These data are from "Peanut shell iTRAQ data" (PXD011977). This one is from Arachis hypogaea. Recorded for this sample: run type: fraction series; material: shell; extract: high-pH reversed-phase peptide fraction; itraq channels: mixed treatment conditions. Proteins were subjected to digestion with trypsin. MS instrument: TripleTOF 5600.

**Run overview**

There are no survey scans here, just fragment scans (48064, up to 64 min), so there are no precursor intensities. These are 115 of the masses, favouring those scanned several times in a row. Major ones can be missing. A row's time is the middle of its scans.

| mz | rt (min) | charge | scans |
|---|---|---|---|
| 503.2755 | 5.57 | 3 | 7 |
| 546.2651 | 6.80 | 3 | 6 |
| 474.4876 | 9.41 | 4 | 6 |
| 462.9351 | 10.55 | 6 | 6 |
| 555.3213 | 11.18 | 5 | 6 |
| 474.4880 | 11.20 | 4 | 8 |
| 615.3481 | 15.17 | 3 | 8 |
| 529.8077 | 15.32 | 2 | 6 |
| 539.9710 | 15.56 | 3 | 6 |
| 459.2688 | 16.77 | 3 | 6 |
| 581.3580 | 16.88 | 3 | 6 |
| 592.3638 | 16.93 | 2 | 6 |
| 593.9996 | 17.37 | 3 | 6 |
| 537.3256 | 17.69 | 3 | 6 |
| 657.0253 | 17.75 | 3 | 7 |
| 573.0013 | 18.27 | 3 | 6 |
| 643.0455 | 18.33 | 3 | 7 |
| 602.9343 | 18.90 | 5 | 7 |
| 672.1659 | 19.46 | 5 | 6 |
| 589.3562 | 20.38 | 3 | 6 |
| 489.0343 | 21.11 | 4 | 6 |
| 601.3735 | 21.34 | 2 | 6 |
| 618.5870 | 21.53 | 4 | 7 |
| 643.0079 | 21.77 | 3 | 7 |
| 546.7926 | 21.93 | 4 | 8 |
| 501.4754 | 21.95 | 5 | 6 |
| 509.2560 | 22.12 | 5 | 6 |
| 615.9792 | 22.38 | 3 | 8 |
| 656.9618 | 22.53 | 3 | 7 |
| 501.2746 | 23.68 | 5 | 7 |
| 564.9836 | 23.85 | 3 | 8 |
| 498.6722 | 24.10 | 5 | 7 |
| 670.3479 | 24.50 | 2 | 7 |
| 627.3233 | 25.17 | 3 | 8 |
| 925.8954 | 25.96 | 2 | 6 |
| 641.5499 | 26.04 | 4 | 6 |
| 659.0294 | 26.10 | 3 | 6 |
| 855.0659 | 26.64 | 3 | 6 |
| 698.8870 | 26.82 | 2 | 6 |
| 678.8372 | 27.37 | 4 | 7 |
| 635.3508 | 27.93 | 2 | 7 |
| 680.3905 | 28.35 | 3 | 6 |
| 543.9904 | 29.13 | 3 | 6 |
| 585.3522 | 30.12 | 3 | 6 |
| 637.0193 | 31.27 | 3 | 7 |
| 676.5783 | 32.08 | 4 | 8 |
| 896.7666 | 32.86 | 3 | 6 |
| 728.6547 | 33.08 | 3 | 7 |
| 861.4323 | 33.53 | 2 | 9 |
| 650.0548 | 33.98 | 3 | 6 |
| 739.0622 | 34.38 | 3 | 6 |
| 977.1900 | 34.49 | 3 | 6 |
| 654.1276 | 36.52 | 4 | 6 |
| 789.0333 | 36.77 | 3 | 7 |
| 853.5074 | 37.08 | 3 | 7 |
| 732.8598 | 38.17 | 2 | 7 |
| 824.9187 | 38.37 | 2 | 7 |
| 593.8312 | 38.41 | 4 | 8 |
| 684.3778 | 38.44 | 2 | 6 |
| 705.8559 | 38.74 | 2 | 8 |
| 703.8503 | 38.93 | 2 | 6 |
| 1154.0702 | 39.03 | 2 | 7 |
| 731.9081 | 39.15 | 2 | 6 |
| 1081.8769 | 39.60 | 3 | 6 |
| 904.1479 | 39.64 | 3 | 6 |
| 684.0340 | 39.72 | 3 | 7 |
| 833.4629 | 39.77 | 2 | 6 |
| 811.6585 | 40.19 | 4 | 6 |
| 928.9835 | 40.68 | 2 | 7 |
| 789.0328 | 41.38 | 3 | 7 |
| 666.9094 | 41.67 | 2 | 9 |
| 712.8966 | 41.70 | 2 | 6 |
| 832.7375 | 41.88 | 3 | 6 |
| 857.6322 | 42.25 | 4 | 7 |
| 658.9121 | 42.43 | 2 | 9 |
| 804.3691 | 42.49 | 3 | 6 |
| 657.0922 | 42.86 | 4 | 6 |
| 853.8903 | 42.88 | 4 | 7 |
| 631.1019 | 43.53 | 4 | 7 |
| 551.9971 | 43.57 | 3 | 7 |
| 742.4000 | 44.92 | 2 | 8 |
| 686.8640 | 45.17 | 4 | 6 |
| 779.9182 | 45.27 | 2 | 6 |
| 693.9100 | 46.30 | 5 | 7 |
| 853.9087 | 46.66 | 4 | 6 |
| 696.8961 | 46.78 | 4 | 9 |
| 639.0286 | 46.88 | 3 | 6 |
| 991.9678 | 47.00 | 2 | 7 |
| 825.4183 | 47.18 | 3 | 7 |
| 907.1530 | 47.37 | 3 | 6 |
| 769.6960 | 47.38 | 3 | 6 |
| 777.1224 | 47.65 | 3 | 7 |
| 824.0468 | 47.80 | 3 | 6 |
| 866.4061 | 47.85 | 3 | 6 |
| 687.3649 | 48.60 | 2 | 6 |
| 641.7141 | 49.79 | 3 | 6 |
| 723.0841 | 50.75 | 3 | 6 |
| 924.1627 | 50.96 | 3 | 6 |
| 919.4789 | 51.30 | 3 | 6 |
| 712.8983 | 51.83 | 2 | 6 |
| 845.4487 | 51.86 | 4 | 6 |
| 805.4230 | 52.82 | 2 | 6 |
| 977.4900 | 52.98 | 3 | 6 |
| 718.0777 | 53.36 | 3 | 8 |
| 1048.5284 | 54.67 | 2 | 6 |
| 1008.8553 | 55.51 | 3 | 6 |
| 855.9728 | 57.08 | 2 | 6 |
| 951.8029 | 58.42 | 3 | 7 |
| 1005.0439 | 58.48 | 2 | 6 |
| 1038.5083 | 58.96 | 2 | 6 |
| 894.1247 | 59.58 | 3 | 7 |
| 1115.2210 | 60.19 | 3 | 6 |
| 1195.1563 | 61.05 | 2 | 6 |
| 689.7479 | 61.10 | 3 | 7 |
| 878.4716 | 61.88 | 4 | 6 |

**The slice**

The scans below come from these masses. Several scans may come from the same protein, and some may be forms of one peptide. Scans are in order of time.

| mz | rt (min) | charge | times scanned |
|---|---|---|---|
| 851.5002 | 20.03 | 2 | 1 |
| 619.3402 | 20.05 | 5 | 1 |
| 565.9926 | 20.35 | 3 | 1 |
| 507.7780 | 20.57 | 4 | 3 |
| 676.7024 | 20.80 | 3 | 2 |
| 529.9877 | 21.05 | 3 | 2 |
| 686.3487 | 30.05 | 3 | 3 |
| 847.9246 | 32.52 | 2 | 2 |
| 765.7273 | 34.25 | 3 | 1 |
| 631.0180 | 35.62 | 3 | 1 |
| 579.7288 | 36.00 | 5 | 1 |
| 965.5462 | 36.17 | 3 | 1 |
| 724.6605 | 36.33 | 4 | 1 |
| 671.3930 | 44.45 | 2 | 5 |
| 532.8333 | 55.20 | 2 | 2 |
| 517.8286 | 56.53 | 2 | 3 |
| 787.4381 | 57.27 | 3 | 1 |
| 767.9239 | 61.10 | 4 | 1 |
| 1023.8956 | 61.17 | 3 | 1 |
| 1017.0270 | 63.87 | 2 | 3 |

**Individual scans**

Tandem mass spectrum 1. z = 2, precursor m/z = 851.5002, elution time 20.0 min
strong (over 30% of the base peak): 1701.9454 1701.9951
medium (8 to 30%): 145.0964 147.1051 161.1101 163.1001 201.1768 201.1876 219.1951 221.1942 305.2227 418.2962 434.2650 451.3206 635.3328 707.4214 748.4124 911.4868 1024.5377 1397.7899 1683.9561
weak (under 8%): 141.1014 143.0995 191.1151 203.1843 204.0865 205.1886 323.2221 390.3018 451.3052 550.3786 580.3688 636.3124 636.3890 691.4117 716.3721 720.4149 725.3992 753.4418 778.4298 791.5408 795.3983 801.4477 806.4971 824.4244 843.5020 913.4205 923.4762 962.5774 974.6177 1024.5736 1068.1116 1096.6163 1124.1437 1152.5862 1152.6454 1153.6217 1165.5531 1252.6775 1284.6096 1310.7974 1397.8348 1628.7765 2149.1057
Candidate sequences:
#1 [+304.2054]-SNELYLQVK[+304.2054] | 90%
Fragment assignments: 451.32 is y1 | 635.33 is b3 | 748.41 is b4 | 911.49 is b5 | 1152.65 is b7 | 791.54 is y4 | 550.38 is y2 | 1024.57 is b6

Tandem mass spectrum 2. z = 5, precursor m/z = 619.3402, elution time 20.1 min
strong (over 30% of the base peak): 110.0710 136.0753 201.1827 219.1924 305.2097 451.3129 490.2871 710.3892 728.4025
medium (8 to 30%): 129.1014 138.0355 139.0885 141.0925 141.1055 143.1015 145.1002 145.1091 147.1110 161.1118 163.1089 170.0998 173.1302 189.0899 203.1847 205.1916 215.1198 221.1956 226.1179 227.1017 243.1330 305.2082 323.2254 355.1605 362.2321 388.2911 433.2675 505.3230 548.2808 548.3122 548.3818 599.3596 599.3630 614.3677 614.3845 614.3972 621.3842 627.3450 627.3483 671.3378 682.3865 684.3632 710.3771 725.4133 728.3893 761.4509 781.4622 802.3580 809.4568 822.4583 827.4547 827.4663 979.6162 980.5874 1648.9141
Candidate sequences:
#1 [+304.2054]-GAGHTVPEYK[+304.2054]PQESLEFYK[+304.2054] | 99%
Fragment assignments: 451.31 is y1 | 136.08 is imm(Y) | 490.29 is b3 | 710.39 is b5-H2O | 110.07 is imm(H) | 305.21 is cleaved tag | 728.40 is b5 | 362.23 is b1 | 433.27 is b2 | 822.46 is internal PEYK[+304.2054] | 614.38 is y2 | 627.35 is b4 | 1648.91 is b10 | 809.46 is b6-H2O | 355.16 is internal PQE | 827.47 is b6 | 725.41 is internal EYK[+304.2054] | 761.45 is y3

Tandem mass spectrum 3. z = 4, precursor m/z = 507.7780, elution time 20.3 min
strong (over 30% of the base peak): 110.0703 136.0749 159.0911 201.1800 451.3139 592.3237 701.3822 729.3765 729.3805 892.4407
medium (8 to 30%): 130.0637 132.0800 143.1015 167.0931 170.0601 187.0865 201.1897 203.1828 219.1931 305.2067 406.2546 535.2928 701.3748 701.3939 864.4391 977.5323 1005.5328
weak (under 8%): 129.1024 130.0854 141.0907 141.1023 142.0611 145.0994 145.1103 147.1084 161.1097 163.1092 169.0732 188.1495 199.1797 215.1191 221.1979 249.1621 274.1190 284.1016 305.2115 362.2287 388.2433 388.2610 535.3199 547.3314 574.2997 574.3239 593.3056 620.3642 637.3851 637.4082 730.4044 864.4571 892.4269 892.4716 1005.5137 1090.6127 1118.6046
Candidate sequences:
#1 [+304.2054]-TEGHYIIASDWK[+304.2054] | 99%
Fragment assignments: 159.09 is imm(W) | 592.32 is b3 | 451.31 is y1 | 110.07 is imm(H) | 136.07 is imm(Y) | 892.44 is b5 | 729.38 is b4 | 701.38 is a4 | 1005.53 is b6 | 535.29 is b2 | 977.53 is a6 | 406.25 is b1 | 305.21 is cleaved tag | 892.47 is y5-H2O | 1118.60 is b7 | 620.36 is y2-NH3 | 574.32 is b3-H2O | 1090.61 is a7 | 637.41 is y2

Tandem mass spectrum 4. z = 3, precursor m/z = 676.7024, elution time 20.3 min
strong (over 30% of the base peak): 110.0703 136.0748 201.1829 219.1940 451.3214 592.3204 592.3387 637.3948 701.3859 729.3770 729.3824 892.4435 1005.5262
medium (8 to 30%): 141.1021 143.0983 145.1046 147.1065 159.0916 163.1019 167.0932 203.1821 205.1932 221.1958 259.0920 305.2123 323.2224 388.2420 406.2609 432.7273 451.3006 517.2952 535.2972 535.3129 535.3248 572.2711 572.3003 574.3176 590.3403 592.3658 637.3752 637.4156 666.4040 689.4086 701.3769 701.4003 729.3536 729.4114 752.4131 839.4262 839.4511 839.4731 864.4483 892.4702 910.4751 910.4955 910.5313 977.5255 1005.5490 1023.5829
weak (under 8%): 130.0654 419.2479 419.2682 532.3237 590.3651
The same neutral mass as scan 3, in a different charge state and at about the same time. Shared peaks include scan 3's b1, b2, b3, b4, b5, b6, y1 and y2.
Candidate sequences:
#1 [+304.2054]-TEGHYIIASDWK[+304.2054] | 99%
Fragment assignments: 110.07 is imm(H) | 592.32 is b3 | 136.07 is imm(Y) | 701.39 is a4 | 729.38 is b4 | 892.44 is b5 | 1005.53 is b6 | 637.39 is y2 | 451.32 is y1 | 535.30 is b2 | 910.50 is y5 | 1023.58 is y6 | 305.21 is cleaved tag | 977.53 is a6 | 406.26 is b1 | 839.45 is y4 | 159.09 is imm(W) | 892.47 is y5-H2O | 574.32 is b3-H2O | 864.45 is a5 | 517.30 is b2-H2O | 752.41 is y3 | 1005.55 is y6-H2O

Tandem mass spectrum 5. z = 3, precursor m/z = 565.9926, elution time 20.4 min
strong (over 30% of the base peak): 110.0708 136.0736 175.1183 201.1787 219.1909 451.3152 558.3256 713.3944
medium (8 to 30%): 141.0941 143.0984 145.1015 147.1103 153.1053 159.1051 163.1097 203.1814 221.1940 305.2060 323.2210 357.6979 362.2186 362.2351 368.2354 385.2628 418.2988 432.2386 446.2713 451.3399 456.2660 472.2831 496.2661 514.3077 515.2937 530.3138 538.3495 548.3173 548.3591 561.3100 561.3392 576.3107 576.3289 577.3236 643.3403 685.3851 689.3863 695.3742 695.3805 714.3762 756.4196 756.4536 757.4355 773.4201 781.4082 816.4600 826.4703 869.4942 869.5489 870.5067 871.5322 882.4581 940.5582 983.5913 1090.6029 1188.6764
Candidate sequences:
#1 [+304.2054]-PSSHLLLEEPIR picked at isotope +1 | 99%
Fragment assignments: 110.07 is imm(H) | 713.39 is b4 | 175.12 is y1 | 558.33 is b3-H2O | 385.26 is y3 | 826.47 is b5 | 643.34 is y5 | 756.42 is y6 | 695.38 is b4-H2O | 869.49 is y7 | 576.33 is b3 | 1188.68 is y10-H2O | 368.24 is y3-NH3 | 514.31 is y4

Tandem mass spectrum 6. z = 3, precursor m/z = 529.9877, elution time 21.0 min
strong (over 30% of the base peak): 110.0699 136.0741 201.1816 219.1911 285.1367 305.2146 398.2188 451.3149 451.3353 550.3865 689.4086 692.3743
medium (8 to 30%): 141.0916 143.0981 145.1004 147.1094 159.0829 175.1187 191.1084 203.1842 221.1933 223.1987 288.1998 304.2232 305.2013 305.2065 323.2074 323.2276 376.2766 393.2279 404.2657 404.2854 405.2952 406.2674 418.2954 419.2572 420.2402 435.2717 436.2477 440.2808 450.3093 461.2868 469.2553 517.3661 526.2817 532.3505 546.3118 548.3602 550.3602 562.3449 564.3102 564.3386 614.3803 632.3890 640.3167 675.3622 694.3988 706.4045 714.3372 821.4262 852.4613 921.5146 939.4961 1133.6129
Candidate sequences:
#1 [+304.2054]-VIDGYSVVK[+304.2054] | 99%
Fragment assignments: 451.31 is y1 | 136.07 is imm(Y) | 689.41 is b4 | 550.39 is y2 | 632.39 is b3 | 404.29 is b1 | 921.51 is b6-H2O | 939.50 is b6 | 517.37 is b2 | 852.46 is b5 | 614.38 is b3-H2O | 376.28 is a1

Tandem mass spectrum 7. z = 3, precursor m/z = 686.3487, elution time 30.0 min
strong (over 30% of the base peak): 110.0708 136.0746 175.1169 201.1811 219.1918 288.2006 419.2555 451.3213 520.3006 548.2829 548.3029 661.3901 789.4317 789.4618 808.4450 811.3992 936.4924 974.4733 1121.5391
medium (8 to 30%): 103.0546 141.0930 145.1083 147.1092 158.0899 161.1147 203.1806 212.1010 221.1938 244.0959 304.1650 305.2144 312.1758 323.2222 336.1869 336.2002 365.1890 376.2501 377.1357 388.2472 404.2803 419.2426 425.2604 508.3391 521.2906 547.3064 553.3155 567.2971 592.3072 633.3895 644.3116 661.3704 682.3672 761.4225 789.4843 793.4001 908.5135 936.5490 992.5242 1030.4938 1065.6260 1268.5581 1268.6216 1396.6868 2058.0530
Candidate sequences:
#1 [+304.2054]-NELQFFYEEQLHR | 99%
Fragment assignments: 548.30 is b2 | 136.07 is imm(Y) | 175.12 is y1 | 811.40 is y6 | 789.43 is b4 | 520.30 is a2 | 974.47 is y7 | 419.26 is b1 | 110.07 is imm(H) | 661.39 is b3 | 1121.54 is y8 | 936.49 is b5 | 305.21 is cleaved tag | 312.18 is y2 | 682.37 is y5 | 553.32 is y4 | 633.39 is a3 | 158.09 is y1-NH3 | 1268.62 is y9 | 908.51 is a5 | 425.26 is y3 | 1396.69 is y10 | 793.40 is y6-H2O

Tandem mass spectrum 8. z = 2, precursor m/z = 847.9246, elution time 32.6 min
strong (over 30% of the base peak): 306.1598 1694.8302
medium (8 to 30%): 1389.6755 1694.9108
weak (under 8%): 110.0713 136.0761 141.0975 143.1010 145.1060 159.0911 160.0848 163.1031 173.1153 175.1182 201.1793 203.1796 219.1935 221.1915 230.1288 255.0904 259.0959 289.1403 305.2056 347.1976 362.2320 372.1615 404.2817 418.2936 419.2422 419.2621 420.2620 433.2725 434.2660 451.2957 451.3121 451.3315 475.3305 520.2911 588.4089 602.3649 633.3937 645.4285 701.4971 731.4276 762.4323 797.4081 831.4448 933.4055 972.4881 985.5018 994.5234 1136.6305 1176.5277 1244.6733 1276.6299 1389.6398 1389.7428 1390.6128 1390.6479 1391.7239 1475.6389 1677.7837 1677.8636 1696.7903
Candidate sequences:
#1 [+304.2054]-NTLESYVYDMR | 99%
Fragment assignments: 1694.83 is p | 306.16 is y2 | 1389.68 is b9 | 175.12 is y1 | 933.41 is y7 | 136.08 is imm(Y) | 633.39 is b3 | 831.44 is b5-H2O | 994.52 is b6-H2O | 762.43 is b4 | 419.26 is b1

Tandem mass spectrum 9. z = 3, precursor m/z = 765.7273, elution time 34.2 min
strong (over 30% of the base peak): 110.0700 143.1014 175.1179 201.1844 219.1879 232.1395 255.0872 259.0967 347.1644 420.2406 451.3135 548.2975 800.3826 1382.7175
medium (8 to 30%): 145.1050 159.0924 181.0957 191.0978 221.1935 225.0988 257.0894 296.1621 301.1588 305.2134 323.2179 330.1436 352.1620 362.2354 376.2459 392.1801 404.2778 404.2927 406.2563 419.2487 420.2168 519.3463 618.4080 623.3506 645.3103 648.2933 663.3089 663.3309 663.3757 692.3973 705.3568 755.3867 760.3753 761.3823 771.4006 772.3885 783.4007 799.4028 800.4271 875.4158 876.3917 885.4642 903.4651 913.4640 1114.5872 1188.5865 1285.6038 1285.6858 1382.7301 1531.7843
Candidate sequences: unidentified

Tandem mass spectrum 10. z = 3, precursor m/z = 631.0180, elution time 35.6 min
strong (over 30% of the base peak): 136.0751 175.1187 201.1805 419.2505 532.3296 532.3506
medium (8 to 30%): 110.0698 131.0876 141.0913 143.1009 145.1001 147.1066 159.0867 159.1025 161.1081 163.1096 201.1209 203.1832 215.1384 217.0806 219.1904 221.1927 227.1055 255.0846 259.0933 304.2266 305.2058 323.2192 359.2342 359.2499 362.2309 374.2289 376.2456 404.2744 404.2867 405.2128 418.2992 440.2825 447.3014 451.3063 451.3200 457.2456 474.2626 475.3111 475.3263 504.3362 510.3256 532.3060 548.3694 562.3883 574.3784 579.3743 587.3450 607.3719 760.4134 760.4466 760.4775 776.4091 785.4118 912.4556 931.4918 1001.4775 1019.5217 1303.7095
Candidate sequences:
#1 [+304.2054]-NLVEISENTIDIAR | 99%
Fragment assignments: 419.25 is b1 | 532.33 is b2 | 175.12 is y1 | 504.34 is a2 | 359.23 is y3 | 760.45 is b4 | 474.26 is y4 | 931.49 is y8 | 587.35 is y5 | 785.41 is y7-NH3 | 457.25 is y4-NH3 | 1001.48 is y9-NH3

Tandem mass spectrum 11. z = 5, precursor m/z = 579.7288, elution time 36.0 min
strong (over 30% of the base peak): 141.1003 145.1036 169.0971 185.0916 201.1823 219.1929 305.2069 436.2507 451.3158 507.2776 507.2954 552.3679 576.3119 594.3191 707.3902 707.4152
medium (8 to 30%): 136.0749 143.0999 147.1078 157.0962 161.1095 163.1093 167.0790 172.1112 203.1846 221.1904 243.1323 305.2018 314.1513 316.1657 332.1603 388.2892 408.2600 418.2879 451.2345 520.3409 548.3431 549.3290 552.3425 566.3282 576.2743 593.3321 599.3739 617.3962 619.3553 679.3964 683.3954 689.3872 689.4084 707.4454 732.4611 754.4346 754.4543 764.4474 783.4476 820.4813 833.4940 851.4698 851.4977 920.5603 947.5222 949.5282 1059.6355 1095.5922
Candidate sequences:
#1 [+304.2054]-MASILEPSK[+304.2054]PSFFPAMTK[+304.2054] | 99%
Fragment assignments: 576.31 is b3-H2O | 594.32 is b3 | 436.25 is b1 | 451.32 is y1 | 552.37 is y2 | 141.10 is internal PA-CO | 507.30 is b2 | 185.09 is internal PS | 707.42 is b4 | 169.10 is internal PA | 683.40 is y3 | 167.08 is internal PS-H2O | 566.33 is a3 | 689.39 is b4-H2O | 851.50 is y5 | 820.48 is b5 | 157.10 is internal PS-CO | 332.16 is internal PSF | 316.17 is internal FPA | 408.26 is a1 | 520.34 is internal SK[+304.2054] | 833.49 is y5-H2O | 783.45 is b9^2 | 754.43 is y4 | 949.53 is b6 | 243.13 is internal LE | 576.27 is internal PSFFP

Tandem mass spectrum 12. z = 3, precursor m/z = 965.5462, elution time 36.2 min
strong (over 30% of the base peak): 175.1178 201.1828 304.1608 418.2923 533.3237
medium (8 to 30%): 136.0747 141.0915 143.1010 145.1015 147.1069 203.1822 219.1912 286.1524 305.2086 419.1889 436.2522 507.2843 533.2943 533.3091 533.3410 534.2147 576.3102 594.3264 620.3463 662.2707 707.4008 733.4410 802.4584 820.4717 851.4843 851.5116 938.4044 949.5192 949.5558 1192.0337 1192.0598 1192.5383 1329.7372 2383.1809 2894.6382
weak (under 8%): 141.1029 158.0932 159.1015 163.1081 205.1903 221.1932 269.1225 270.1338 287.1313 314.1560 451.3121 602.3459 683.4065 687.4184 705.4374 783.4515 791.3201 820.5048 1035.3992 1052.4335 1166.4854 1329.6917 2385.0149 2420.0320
Same neutral mass as scan 11, at another charge and at about the same time. The peaks in common include scan 11's b2, b3, b4, b6, b9^2, y1, y3 and y5.
Candidate sequences:
#1 [+304.2054]-MASILEPSK[+304.2054]PSFFPAMTK[+304.2054] | 90%
Fragment assignments: 436.25 is b1 | 594.33 is b3 | 305.21 is cleaved tag | 949.52 is b6 | 707.40 is b4 | 507.28 is b2 | 851.48 is y5 | 576.31 is b3-H2O | 802.46 is b5-H2O | 1329.74 is y9 | 451.31 is y1 | 820.50 is b5 | 783.45 is b9^2 | 683.41 is y3

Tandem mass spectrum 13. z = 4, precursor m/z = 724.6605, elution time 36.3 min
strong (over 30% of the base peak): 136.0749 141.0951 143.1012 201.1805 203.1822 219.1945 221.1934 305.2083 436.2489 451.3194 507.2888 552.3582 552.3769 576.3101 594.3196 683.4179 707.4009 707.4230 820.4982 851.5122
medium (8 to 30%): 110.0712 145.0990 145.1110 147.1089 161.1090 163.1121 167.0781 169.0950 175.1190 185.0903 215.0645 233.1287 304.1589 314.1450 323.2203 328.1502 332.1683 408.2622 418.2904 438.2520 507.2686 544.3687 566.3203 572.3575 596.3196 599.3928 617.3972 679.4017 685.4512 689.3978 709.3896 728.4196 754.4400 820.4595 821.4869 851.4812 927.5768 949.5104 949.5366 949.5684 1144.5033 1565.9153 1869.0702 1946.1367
Candidate sequences:
#1 [+304.2054]-MASILEPSK[+304.2054]PSFFPAMTK[+304.2054] picked at isotope +1 | 99%
Fragment assignments: 451.32 is y1 | 594.32 is b3 | 576.31 is b3-H2O | 436.25 is b1 | 707.40 is b4 | 507.29 is b2 | 552.36 is y2 | 820.50 is b5 | 683.42 is y3 | 851.48 is y5 | 949.54 is b6 | 754.44 is y4 | 566.32 is a3 | 689.40 is b4-H2O | 408.26 is a1 | 1565.92 is b9 | 820.46 is y17^3 | 1946.14 is y12

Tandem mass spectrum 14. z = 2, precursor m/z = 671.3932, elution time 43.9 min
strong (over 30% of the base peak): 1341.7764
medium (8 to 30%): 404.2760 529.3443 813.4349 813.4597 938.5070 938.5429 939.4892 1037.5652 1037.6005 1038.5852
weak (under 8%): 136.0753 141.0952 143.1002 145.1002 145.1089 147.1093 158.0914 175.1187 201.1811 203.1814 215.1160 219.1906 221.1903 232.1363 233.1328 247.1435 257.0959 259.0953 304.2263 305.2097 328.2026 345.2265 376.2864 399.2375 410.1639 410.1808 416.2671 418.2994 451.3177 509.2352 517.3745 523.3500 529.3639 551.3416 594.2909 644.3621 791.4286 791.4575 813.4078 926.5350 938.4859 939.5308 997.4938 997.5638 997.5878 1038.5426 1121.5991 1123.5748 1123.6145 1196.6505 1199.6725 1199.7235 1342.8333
Candidate sequences:
#1 [+304.2054]-VFFDIAIGR | 99%
Fragment assignments: 1341.78 is p | 529.34 is y5 | 404.28 is b1 | 938.51 is y8 | 813.43 is b4 | 175.12 is y1 | 305.21 is cleaved tag | 551.34 is b2 | 644.36 is y6 | 791.43 is y7 | 376.29 is a1 | 997.56 is b6 | 345.23 is y3 | 215.12 is y2-NH3 | 158.09 is y1-NH3 | 328.20 is y3-NH3 | 232.14 is y2 | 399.24 is y4-NH3 | 926.54 is b5 | 416.27 is y4 | 523.35 is a2

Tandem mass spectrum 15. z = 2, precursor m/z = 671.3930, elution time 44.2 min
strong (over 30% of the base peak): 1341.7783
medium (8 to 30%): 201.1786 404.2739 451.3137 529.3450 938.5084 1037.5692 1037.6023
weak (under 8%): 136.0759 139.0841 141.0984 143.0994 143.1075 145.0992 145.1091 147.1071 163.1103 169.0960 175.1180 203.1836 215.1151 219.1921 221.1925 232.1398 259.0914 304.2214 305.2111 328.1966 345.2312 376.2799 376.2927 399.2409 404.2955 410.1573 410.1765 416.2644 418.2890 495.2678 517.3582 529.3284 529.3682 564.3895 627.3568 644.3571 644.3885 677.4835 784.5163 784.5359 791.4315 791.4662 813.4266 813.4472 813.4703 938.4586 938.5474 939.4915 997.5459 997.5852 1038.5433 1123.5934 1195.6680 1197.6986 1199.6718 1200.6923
Same precursor as scan 14 and at about the same time. Shared peaks include scan 14's b6, y1, y2, y3, y4, y5, y7 and y8.
Candidate sequences:
#1 [+304.2054]-VFFDIAIGR | 99%
Fragment assignments: 1341.78 is p | 938.51 is y8 | 404.27 is b1 | 529.35 is y5 | 305.21 is cleaved tag | 175.12 is y1 | 813.45 is b4 | 791.43 is y7 | 416.26 is y4 | 376.28 is a1 | 215.12 is y2-NH3 | 232.14 is y2 | 399.24 is y4-NH3 | 997.59 is b6 | 627.36 is y6-NH3 | 345.23 is y3 | 328.20 is y3-NH3

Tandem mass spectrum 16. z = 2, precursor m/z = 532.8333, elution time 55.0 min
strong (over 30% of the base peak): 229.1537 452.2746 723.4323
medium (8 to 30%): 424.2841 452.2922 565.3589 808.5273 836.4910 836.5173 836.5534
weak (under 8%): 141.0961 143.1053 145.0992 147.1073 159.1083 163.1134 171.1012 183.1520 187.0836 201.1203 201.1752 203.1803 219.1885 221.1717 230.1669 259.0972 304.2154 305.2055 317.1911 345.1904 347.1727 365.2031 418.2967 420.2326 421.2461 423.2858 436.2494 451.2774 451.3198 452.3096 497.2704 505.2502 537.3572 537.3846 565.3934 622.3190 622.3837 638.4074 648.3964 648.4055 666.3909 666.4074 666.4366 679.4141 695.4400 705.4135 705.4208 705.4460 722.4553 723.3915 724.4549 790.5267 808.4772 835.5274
Candidate sequences:
#1 [+304.2054]-FLTGLPI | 95%
Fragment assignments: 229.15 is y2 | 723.43 is b4 | 452.27 is b1 | 836.52 is b5 | 565.36 is b2 | 424.28 is a1 | 666.41 is b3 | 705.42 is b4-H2O | 695.44 is a4 | 648.41 is b3-H2O | 537.36 is a2 | 638.41 is a3

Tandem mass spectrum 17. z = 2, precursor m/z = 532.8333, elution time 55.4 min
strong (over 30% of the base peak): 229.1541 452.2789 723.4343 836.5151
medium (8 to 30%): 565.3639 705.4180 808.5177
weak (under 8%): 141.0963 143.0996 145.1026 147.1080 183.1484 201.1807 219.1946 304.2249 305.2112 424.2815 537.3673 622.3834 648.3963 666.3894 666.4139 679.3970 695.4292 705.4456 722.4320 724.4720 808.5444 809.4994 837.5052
The same precursor as scan 16 and at about the same time. Shared peaks include scan 16's b1, b2, b3, b4, b5 and y2.
Candidate sequences:
#1 [+304.2054]-FLTGLPI | 98%
Fragment assignments: 229.15 is y2 | 723.43 is b4 | 452.28 is b1 | 836.52 is b5 | 565.36 is b2 | 808.52 is a5 | 705.42 is b4-H2O | 424.28 is a1 | 648.40 is b3-H2O | 666.41 is b3 | 305.21 is cleaved tag | 537.37 is a2

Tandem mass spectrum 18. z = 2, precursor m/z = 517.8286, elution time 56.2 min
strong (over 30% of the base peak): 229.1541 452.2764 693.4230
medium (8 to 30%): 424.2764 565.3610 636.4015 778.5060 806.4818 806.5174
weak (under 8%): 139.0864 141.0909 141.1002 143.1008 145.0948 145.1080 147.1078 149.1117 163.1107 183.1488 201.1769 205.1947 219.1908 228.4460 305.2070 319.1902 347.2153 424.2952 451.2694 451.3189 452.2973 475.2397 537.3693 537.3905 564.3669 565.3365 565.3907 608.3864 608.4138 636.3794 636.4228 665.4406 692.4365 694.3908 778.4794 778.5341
Candidate sequences:
#1 [+304.2054]-FLAGLPI | 95%
Fragment assignments: 229.15 is y2 | 693.42 is b4 | 452.28 is b1 | 565.36 is b2 | 806.52 is b5 | 778.51 is a5 | 636.40 is b3 | 537.37 is a2 | 608.41 is a3

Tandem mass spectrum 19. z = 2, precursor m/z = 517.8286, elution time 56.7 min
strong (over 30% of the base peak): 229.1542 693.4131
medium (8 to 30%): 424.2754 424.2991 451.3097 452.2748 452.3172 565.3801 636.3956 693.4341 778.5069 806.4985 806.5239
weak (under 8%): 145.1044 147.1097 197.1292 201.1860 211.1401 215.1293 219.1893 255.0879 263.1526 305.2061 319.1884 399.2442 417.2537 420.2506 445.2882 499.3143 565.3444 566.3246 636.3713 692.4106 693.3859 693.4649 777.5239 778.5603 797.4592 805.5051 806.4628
Same precursor as scan 18 and at about the same time. Shared peaks include scan 18's b1, b3, b4, b5 and y2.
Candidate sequences:
#1 [+304.2054]-FLAGLPI | 95%
Fragment assignments: 229.15 is y2 | 693.41 is b4 | 452.27 is b1 | 806.50 is b5 | 778.51 is a5 | 636.40 is b3 | 424.28 is a1 | 211.14 is y2-H2O

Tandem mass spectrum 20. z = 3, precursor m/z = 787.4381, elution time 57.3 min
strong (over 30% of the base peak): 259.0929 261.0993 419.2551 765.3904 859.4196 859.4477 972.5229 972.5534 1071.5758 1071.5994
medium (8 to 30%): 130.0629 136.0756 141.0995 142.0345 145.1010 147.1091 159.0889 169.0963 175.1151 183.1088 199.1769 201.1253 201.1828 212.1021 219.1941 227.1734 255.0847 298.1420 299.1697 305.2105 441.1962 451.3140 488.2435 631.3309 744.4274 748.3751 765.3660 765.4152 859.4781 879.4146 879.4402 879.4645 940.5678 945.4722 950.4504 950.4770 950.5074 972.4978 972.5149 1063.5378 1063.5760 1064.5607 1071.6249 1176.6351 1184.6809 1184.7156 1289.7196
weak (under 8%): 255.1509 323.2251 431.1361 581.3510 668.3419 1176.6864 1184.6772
Candidate sequences:
#1 [+304.2054]-NPDIDLVLILANPATSFSR | 99%
Fragment assignments: 859.45 is b5 | 419.26 is b1 | 972.52 is b6 | 765.39 is y7 | 1071.60 is b7 | 631.33 is b3 | 1176.64 is y11 | 879.44 is y8 | 441.20 is internal PDID | 950.48 is y9 | 1184.68 is b8 | 1289.72 is y12 | 744.43 is b4 | 1063.54 is y10 | 299.17 is internal LAN | 305.21 is cleaved tag | 748.38 is y7-NH3 | 668.34 is y6

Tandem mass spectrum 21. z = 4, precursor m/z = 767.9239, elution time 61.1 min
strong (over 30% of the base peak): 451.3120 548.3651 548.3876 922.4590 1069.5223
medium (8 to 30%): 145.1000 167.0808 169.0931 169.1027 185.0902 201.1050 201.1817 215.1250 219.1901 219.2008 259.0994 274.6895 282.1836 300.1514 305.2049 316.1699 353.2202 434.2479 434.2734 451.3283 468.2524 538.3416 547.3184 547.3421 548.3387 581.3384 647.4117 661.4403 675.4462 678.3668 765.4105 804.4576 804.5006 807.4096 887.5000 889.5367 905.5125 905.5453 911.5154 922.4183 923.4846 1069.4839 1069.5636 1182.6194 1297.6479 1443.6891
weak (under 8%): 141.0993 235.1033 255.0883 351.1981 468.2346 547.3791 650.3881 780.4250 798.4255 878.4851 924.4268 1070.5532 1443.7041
Candidate sequences:
#1 [+304.2054]-ELMEDFINFSPSLPALADILPK[+304.2054] | 90%
Fragment assignments: 548.37 is y2 | 922.46 is b5 | 451.31 is y1 | 1069.52 is b6 | 434.25 is b1 | 1182.62 is b7 | 678.37 is b3 | 661.44 is y3 | 804.50 is y13-H2O^2 | 274.69 is y2^2 | 547.34 is b2 | 807.41 is b4 | 300.15 is internal LAD | 1443.70 is b9 | 650.39 is a3

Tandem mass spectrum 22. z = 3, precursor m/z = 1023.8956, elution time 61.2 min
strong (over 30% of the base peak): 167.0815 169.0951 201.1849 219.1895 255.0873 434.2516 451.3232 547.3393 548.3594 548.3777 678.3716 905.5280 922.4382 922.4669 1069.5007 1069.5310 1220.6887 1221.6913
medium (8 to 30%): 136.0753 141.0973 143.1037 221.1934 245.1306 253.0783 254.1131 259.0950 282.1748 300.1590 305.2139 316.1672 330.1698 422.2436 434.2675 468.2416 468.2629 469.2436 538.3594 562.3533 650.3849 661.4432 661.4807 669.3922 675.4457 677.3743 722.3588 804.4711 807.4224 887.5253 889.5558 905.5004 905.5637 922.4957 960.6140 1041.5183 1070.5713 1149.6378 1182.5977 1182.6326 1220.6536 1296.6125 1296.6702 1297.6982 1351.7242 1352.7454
Candidate sequences:
#1 [+304.2054]-ELMEDFINFSPSLPALADILPK[+304.2054] picked at isotope +1 | 95%
Fragment assignments: 548.38 is y2 | 922.44 is b5 | 451.32 is y1 | 434.25 is b1 | 1069.53 is b6 | 547.34 is b2 | 678.37 is b3 | 305.21 is cleaved tag | 1182.60 is b7 | 1296.67 is b8 | 661.44 is y3 | 889.56 is y5 | 807.42 is b4 | 960.61 is y6 | 1041.52 is a6 | 468.24 is internal PALAD | 650.38 is a3

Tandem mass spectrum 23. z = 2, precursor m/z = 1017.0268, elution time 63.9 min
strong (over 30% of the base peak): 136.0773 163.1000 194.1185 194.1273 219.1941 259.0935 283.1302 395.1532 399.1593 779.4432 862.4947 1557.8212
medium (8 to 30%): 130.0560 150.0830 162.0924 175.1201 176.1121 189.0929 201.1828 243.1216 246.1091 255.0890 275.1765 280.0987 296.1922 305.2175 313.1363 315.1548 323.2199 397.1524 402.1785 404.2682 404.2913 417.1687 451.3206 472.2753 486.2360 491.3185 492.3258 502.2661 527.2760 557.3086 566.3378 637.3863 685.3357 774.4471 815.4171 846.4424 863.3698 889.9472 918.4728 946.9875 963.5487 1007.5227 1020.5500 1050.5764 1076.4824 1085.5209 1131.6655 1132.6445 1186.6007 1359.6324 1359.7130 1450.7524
Candidate sequences: no reliable match

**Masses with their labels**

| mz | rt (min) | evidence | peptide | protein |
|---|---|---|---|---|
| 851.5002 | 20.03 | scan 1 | [+304.2054]-SNELYLQVK[+304.2054] | AB hydrolase-1 domain-containing protein (A0A444YSE6) |
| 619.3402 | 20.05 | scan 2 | [+304.2054]-GAGHTVPEYK[+304.2054]PQESLEFYK[+304.2054] | Carboxypeptidase (A0A444XDS2) |
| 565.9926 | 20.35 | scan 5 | [+304.2054]-PSSHLLLEEPIR picked at isotope +1 | Pyruvate kinase (A0A445E7K7) |
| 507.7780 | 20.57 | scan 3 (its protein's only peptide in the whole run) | [+304.2054]-TEGHYIIASDWK[+304.2054] | NAD-dependent epimerase/dehydratase domain-containing protein (A0A445CNY6) (rests on one peptide) |
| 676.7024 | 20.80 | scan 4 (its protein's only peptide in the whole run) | [+304.2054]-TEGHYIIASDWK[+304.2054] | NAD-dependent epimerase/dehydratase domain-containing protein (A0A445CNY6) (rests on one peptide) |
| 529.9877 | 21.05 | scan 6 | [+304.2054]-VIDGYSVVK[+304.2054] | Peptidyl-prolyl cis-trans isomerase (A0A445CP77) |
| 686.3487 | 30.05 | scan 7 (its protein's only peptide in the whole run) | [+304.2054]-NELQFFYEEQLHR | EF-hand domain-containing protein (A0A445BJR7) (rests on one peptide) |
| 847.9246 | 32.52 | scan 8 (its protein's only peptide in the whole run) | [+304.2054]-NTLESYVYDMR | Heat shock 70 kDa protein (A0A445EWY8) (rests on one peptide) |
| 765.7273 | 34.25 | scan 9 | unknown | - |
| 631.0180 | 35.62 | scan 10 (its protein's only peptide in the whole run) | [+304.2054]-NLVEISENTIDIAR | Molybdopterin synthase catalytic subunit (A0A444XYJ5) (rests on one peptide) |
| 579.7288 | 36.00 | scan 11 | [+304.2054]-MASILEPSK[+304.2054]PSFFPAMTK[+304.2054] | Pyruvate kinase (A0A445E7K7) |
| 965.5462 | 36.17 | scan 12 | [+304.2054]-MASILEPSK[+304.2054]PSFFPAMTK[+304.2054] | Pyruvate kinase (A0A445E7K7) |
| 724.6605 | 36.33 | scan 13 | [+304.2054]-MASILEPSK[+304.2054]PSFFPAMTK[+304.2054] picked at isotope +1 | Pyruvate kinase (A0A445E7K7) |
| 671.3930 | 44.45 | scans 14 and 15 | [+304.2054]-VFFDIAIGR | Peptidyl-prolyl cis-trans isomerase (A0A445CP77) |
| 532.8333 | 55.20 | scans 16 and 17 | [+304.2054]-FLTGLPI | Carboxypeptidase (A0A444XDS2) |
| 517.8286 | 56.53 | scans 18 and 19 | [+304.2054]-FLAGLPI | a variant or close relative of Carboxypeptidase (A0A444XDS2) |
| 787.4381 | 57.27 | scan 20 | [+304.2054]-NPDIDLVLILANPATSFSR | AB hydrolase-1 domain-containing protein (A0A444YSE6) |
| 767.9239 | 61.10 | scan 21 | [+304.2054]-ELMEDFINFSPSLPALADILPK[+304.2054] | AB hydrolase-1 domain-containing protein (A0A444YSE6) |
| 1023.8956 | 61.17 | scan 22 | [+304.2054]-ELMEDFINFSPSLPALADILPK[+304.2054] picked at isotope +1 | AB hydrolase-1 domain-containing protein (A0A444YSE6) |
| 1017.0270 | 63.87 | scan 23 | unknown | - |

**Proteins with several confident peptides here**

- Scans 1, 20, 21 and 22: 3 peptides of AB hydrolase-1 domain-containing protein (Ahy_B06g084624, A0A444YSE6). These scans cover residues 221-239, 291-312 and 663-671 of its 714 residues.
- Scans 2, 16, 17, 18 and 19: 3 peptides of Carboxypeptidase (Ahy_B09g095411, A0A444XDS2) or of its close relatives.
- Scans 5, 11, 12 and 13: 2 peptides of Pyruvate kinase (Ahy_A02g005572, A0A445E7K7). These scans cover residues 2-31 of its 1074 residues.
- Scans 6, 14 and 15: 2 peptides of Peptidyl-prolyl cis-trans isomerase (Ahy_A06g027576, A0A445CP77). These scans cover residues 61-69 and 194-202 of its 229 residues.